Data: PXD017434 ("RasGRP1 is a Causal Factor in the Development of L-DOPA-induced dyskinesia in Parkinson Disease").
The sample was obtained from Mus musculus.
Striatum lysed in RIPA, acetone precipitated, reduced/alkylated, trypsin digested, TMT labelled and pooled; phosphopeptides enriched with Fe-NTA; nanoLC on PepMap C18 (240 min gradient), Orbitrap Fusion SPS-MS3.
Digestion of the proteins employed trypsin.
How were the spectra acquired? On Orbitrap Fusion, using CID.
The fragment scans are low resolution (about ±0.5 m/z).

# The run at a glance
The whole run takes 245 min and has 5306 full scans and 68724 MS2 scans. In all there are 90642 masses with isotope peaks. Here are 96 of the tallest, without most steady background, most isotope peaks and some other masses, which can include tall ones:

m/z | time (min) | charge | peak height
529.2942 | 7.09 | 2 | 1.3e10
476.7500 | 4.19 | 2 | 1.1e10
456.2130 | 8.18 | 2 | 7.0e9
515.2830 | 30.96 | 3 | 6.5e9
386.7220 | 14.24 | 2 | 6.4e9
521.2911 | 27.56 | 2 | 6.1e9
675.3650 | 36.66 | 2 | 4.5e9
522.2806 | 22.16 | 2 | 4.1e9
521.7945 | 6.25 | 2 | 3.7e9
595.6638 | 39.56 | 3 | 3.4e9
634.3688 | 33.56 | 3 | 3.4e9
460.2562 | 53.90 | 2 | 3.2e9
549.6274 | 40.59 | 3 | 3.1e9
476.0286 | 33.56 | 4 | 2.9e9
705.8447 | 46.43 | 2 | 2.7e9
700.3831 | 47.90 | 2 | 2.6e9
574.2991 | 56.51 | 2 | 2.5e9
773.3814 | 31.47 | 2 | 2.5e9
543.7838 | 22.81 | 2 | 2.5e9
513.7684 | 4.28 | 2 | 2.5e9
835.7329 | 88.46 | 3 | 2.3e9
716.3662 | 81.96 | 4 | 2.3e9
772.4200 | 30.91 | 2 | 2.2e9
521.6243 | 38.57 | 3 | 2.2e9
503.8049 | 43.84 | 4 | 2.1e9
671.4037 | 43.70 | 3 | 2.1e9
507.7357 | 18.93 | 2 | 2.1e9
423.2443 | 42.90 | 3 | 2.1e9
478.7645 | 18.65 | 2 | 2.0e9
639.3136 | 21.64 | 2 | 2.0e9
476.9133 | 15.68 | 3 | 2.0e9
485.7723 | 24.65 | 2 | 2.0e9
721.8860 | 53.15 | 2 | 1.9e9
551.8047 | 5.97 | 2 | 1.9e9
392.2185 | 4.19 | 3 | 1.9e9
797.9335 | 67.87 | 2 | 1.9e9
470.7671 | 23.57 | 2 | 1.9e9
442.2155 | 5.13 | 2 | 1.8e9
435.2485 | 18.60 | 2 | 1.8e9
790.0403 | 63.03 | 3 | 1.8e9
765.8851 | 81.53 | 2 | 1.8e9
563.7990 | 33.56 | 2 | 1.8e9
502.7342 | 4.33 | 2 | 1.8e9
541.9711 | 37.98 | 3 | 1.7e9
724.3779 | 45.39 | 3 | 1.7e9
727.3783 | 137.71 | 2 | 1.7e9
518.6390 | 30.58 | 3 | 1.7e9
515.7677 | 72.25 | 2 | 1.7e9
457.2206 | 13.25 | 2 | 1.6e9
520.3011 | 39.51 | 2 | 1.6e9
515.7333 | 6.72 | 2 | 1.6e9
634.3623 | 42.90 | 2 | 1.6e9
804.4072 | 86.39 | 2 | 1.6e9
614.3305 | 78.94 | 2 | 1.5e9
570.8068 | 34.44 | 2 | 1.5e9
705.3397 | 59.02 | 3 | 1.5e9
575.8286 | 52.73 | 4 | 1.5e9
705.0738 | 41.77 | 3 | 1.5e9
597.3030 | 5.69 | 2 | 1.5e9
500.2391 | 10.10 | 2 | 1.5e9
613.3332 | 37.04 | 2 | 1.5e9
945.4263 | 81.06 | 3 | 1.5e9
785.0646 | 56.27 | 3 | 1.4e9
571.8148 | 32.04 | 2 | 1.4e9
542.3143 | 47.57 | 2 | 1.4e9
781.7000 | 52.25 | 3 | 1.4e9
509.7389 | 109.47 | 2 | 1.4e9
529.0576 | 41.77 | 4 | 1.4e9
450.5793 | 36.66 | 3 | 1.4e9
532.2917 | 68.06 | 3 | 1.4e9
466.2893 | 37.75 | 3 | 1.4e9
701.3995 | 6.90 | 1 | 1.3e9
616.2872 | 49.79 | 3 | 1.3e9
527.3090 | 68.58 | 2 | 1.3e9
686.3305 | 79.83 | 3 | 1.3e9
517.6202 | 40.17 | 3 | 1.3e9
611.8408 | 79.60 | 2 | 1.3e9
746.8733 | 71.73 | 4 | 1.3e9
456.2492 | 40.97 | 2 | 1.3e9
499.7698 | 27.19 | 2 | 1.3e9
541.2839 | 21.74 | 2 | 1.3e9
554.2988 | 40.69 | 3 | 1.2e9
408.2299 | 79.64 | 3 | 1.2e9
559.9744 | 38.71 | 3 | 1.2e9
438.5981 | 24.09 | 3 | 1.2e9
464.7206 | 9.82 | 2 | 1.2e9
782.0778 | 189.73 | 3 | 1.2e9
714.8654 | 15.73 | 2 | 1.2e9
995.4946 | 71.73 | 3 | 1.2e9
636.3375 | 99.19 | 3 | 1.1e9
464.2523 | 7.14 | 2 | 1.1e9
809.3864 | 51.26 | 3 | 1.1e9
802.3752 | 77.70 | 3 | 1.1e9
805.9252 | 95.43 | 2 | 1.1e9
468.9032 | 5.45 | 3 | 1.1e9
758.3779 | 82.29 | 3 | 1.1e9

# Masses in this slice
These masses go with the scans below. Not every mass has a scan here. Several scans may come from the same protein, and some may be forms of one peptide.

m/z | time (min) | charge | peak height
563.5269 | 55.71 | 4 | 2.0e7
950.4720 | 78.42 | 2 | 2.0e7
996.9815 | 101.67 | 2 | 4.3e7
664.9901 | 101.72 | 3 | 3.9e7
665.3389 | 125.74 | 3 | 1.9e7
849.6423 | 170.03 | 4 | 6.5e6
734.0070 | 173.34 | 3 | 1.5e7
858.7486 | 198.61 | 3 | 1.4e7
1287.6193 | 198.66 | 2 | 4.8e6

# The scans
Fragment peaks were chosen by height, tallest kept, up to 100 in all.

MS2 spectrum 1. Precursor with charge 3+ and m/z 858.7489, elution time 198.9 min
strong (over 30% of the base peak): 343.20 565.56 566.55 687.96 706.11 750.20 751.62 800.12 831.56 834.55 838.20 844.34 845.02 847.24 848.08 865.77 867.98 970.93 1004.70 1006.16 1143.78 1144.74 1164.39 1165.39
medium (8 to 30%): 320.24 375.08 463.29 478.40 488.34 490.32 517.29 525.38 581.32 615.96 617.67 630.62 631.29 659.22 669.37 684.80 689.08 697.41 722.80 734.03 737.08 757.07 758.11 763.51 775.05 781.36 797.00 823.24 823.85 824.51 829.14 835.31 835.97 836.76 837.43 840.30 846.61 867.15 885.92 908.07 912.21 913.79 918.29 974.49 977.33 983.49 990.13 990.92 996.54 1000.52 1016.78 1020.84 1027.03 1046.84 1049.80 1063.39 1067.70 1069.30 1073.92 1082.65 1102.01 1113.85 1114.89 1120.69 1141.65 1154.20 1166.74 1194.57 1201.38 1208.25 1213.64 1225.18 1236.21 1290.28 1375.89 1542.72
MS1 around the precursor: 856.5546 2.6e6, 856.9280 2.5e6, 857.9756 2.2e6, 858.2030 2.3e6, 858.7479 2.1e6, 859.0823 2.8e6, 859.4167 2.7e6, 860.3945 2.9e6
Plausible peptides:
#1 (tmt)-LTS(ph)PDPEDPLSSYINANYIR	0.80
#2 (tmt)-LT(ph)SPDPEDPLSSYINANYIR	0.10
These differ only in where the modification sits.
Assignments (best match): b10 2+ 687.96 | b8 1164.39 | b8 iso1 1165.39 | y6 750.20 | b13-H2O 2+ 847.24 | y12 2+ 706.11 | b18 2+ 1143.78 | b1 343.20 | y13 2+ 763.51 | b12 2+ 775.05 | b5 823.24

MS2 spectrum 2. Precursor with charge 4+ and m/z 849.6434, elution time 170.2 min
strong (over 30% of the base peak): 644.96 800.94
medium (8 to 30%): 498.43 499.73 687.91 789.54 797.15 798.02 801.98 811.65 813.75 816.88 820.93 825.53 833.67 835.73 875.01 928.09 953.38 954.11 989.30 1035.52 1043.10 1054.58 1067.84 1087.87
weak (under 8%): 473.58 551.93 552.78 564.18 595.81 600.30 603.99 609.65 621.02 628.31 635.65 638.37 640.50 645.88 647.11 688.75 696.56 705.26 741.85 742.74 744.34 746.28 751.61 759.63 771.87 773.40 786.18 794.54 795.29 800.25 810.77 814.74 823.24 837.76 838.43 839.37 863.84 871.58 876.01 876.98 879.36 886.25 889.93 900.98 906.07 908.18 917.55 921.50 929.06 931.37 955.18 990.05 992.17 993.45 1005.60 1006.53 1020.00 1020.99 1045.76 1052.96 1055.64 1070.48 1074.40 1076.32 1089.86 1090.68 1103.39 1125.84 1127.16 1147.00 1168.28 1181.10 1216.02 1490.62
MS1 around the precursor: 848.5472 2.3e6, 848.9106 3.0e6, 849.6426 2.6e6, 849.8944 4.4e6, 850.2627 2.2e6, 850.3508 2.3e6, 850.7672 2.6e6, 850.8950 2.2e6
Plausible peptides:
#1 (tmt)-WALSTEDANASDPSAEGTAS(ph)PESDAQPLIR	0.55
#2 (tmt)-WALSTEDANASDPSAEGTASPES(ph)DAQPLIR	0.20
#3 (tmt)-WALSTEDANASDPS(ph)AEGTASPESDAQPLIR	0.05
#4 another sequence or form	0.20
These differ only in where the modification sits.
Assignments (best match): b10 2+ 644.96 | y4 498.43 | y20 2+ 1054.58 | prec-H3PO4 4+ 825.53 | y15-H2O 2+ 816.88 | y18 2+ 953.38 | b6 917.55 | b3 600.30

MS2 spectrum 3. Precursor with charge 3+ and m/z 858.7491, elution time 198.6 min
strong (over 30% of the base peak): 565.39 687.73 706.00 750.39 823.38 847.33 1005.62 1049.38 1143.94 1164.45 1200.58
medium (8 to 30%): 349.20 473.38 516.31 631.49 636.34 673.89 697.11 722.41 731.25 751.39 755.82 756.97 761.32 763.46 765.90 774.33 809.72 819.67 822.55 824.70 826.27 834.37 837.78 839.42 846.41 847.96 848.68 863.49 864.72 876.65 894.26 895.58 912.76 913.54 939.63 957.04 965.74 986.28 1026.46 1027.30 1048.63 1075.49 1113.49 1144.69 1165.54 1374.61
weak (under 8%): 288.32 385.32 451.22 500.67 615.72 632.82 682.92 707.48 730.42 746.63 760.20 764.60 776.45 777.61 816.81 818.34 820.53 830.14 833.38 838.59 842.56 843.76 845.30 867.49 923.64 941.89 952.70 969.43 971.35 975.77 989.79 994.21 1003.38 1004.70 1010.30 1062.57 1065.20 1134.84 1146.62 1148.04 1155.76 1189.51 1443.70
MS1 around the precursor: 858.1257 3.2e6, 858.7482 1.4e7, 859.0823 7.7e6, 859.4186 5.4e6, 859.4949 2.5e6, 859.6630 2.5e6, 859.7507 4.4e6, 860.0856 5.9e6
Plausible peptides:
#1 (tmt)-LTS(ph)PDPEDPLSSYINANYIR	0.85
#2 (tmt)-LT(ph)SPDPEDPLSSYINANYIR	0.10
These differ only in where the modification sits.
Assignments (best match): b8 1164.45 | y6 750.39 | b5 823.38 | y12 2+ 706.00 | b10 2+ 687.73 | b13-H2O 2+ 847.33 | b18 2+ 1143.94 | b16 2+ 1005.62 | y4 565.39 | b7 1049.38 | y10 or b19 2+ 1200.58 | y7 863.49 | b8 iso1 1165.54 | y7-NH3 846.41 | y15 2+ 876.65 | b11-H2O 2+ 722.41 | y9 1113.49 | y5 636.34 | y13 2+ 763.46 | prec-H3PO4 3+ 826.27 | b11 2+ 731.25 | y8 1026.46 | b6-H3PO4 822.55 | y8 iso1 1027.30 | y6 iso1 751.39 | b10 1374.61 | b12-H2O 2+ 765.90 | y3 451.22 | y2 288.32 | b17 2+ 1062.57 | b11-H2O 1443.70

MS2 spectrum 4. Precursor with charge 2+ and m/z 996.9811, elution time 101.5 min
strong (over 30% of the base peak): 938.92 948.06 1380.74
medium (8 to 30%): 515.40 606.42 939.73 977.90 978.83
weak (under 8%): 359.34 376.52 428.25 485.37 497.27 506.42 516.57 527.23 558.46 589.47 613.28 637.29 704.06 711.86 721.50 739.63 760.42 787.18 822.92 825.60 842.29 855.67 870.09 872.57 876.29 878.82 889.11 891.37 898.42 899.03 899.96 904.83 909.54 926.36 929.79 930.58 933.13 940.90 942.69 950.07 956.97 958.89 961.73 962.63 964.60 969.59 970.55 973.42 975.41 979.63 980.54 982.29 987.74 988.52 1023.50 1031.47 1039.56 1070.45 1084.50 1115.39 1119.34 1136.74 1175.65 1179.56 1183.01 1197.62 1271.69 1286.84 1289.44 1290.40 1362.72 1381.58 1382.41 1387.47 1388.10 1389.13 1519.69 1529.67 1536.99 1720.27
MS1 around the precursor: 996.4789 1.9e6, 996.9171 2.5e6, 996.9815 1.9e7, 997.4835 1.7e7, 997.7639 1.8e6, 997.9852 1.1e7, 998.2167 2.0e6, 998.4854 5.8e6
Plausible peptides:
#1 (tmt)-ESS(ph)PFINSTDTEK(tmt)	0.80
#2 (tmt)-ES(ph)SPFINSTDTEK(tmt)	0.20
These differ only in where the modification sits.
Assignments (best match): prec-H3PO4 2+ 948.06 | y10 1380.74 | b3-H3PO4 515.40 | y3 606.42 | b6 970.55 | y7 1023.50 | y1 376.52 | b10 1387.47 | y6 909.54 | y10 iso1 1381.58 | b10-H3PO4 1289.44 | y10-H2O 1362.72 | b6-H3PO4 872.57 | b3 613.28 | y8 1136.74 | b12-H3PO4 1519.69 | b3-H3PO4 iso1 516.57 | b10-H3PO4 iso1 1290.40

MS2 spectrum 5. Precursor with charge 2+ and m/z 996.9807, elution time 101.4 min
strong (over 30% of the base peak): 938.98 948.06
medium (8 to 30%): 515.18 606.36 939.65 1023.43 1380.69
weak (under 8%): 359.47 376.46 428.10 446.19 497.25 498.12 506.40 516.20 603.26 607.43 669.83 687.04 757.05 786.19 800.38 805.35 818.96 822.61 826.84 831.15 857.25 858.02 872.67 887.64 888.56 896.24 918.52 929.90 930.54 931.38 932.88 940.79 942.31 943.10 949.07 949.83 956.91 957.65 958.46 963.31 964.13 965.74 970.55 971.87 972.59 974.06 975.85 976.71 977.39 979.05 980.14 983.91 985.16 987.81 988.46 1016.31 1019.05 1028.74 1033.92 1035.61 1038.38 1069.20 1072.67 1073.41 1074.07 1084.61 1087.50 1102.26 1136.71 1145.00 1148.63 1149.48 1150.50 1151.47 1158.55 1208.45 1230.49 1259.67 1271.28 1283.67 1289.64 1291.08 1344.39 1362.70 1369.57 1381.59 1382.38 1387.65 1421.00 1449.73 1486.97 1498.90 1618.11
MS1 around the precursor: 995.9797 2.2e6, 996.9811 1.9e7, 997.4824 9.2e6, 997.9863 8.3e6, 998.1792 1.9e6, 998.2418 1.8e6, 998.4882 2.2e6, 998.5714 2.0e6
Plausible peptides:
#1 (tmt)-ESS(ph)PFINSTDTEK(tmt)	0.95
Assignments: prec-H3PO4 2+ 948.06 | y10 1380.69 | b3-H3PO4 515.18 | y3 606.36 | y7 1023.43 | b6 970.55 | y10 iso1 1381.59 | b10 1387.65 | y5 822.61 | b8-H3PO4 1073.41 | y10-H2O 1362.70 | b10-H3PO4 1289.64 | y5-NH3 805.35 | b6-H3PO4 872.67 | b2-H2O 428.10 | b2 446.19 | b3-H3PO4 iso1 516.20 | y3 iso1 607.43 | y11-H3PO4 1449.73

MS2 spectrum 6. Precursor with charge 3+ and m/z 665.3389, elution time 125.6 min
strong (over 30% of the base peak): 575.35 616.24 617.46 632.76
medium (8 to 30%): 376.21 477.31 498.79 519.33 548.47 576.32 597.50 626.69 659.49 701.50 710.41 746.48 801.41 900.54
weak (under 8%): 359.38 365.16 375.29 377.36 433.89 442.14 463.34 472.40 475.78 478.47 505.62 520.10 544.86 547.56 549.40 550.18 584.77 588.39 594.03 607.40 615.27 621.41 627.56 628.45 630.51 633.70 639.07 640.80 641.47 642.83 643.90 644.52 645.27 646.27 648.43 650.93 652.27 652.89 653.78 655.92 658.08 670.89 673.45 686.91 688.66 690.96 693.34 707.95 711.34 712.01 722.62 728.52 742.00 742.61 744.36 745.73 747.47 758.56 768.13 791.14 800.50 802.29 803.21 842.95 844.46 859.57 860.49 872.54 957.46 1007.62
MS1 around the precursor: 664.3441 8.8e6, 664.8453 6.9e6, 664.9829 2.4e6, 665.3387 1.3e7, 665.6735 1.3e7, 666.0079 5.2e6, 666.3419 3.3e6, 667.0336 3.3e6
Plausible peptides:
#1 (tmt)-ETDPEVHLT(ph)WTK(tmt)	0.95
Assignments: prec-H3PO4 3+ 632.76 | b3 575.35 | y9 2+ or b10-H3PO4 2+ 710.41 | y7 2+ 597.50 | y9-H2O 2+ 701.50 | y2 477.31 | b5 801.41 | b3 iso1 576.32 | b7 2+ 519.33 | y1 376.21 | y4-H3PO4 746.48 | y6-H3PO4 2+ 498.79 | b6 900.54 | prec-H2O 3+ 659.49 | y5-H3PO4 859.57 | b5 iso1 802.29 | y7-H2O 2+ 588.39 | y8-H2O 2+ 652.89 | y5-H3PO4 iso1 860.49 | y4-H3PO4 iso1 747.47 | y1 iso1 377.36 | y2 iso1 478.47

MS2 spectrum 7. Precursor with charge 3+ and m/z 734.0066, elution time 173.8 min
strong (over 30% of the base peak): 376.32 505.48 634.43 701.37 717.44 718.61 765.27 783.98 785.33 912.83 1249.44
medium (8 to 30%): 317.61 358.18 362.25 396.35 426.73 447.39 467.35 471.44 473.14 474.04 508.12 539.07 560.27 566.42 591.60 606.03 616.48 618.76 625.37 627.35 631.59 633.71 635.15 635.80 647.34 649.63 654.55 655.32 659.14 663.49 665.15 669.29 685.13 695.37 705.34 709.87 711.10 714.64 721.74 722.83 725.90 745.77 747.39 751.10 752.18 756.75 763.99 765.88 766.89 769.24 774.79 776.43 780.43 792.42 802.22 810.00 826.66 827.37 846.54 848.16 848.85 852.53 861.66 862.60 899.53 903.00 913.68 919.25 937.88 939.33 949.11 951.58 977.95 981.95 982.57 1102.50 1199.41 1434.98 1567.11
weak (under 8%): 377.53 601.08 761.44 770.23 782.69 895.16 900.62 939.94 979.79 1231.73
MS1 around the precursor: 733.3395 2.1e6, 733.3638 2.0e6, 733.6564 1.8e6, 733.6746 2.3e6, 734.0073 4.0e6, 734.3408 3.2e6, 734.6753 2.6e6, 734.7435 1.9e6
Plausible peptides:
#1 (tmt)-QPS(ph)FTYSEWMEEK(tmt)	0.60
#2 (tmt)-QPSFTY(ph)SEWMEEK(tmt)	0.30
#3 (tmt)-QPSFT(ph)YSEWMEEK(tmt)	0.10
These differ only in where the modification sits.
Assignments (best match): b10 2+ 783.98 | b9 2+ 718.61 | prec-H3PO4 3+ 701.37 | y1 376.32 | y2 505.48 | y3 634.43 | y4 765.27 | b8 1249.44 | b12 2+ 912.83 | b8-H2O 2+ or y3-H2O 616.48 | b4 769.24 | b9-H3PO4 2+ 669.29 | b8 2+ 625.37 | b1 358.18 | y5 951.58 | y4-H2O 747.39 | b4 iso1 770.23

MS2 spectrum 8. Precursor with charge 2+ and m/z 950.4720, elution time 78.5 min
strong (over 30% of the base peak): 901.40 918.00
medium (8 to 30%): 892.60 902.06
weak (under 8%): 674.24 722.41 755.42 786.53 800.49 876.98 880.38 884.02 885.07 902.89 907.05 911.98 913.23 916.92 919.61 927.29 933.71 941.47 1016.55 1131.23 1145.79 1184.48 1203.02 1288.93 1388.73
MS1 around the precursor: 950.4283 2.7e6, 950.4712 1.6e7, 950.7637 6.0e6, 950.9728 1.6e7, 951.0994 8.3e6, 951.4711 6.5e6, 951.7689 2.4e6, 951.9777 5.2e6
Plausible peptides:
#1 (tmt)-EIQSITDESRGS(ph)IR	0.80
#2 (tmt)-EIQSITDES(ph)RGSIR	0.15
These differ only in where the modification sits.
Assignments (best match): b7 1016.55 | y7-H3PO4 786.53 | prec-H2O 2+ 941.47 | b8 1145.79

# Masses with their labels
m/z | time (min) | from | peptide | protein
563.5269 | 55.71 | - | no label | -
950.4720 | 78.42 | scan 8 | (tmt)-EIQSITDESRGS(ph)IR (site uncertain) | Slc12a5
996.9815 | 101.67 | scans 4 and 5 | (tmt)-ESS(ph)PFINSTDTEK(tmt) | Slc12a5
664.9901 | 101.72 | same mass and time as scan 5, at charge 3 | (tmt)-ESS(ph)PFINSTDTEK(tmt) | Slc12a5
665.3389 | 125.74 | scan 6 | (tmt)-ETDPEVHLT(ph)WTK(tmt) | Slc12a5
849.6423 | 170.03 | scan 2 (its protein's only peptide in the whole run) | (tmt)-WALSTEDANASDPSAEGTAS(ph)PESDAQPLIR (site uncertain) | Specc1 (rests on one peptide)
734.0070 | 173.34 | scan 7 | (tmt)-QPS(ph)FTYSEWMEEK(tmt) (site uncertain) | Ptpn5
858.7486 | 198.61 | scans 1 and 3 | (tmt)-LTS(ph)PDPEDPLSSYINANYIR (site uncertain) | Ptpn5
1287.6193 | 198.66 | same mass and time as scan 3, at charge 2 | (tmt)-LTS(ph)PDPEDPLSSYINANYIR (site uncertain) | Ptpn5

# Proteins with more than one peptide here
- Scans 1, 3 and 7: 2 peptides of Tyrosine-protein phosphatase non-receptor type 5 (Ptpn5, P54830). These scans cover residues 164-176 and 317-336 of its 541 residues.
- Scans 4, 5, 6 and 8: 3 peptides of Solute carrier family 12 member 5 (Slc12a5, Q91V14). These scans cover residues 47-59, 952-965 and 1021-1032 of its 1138 residues.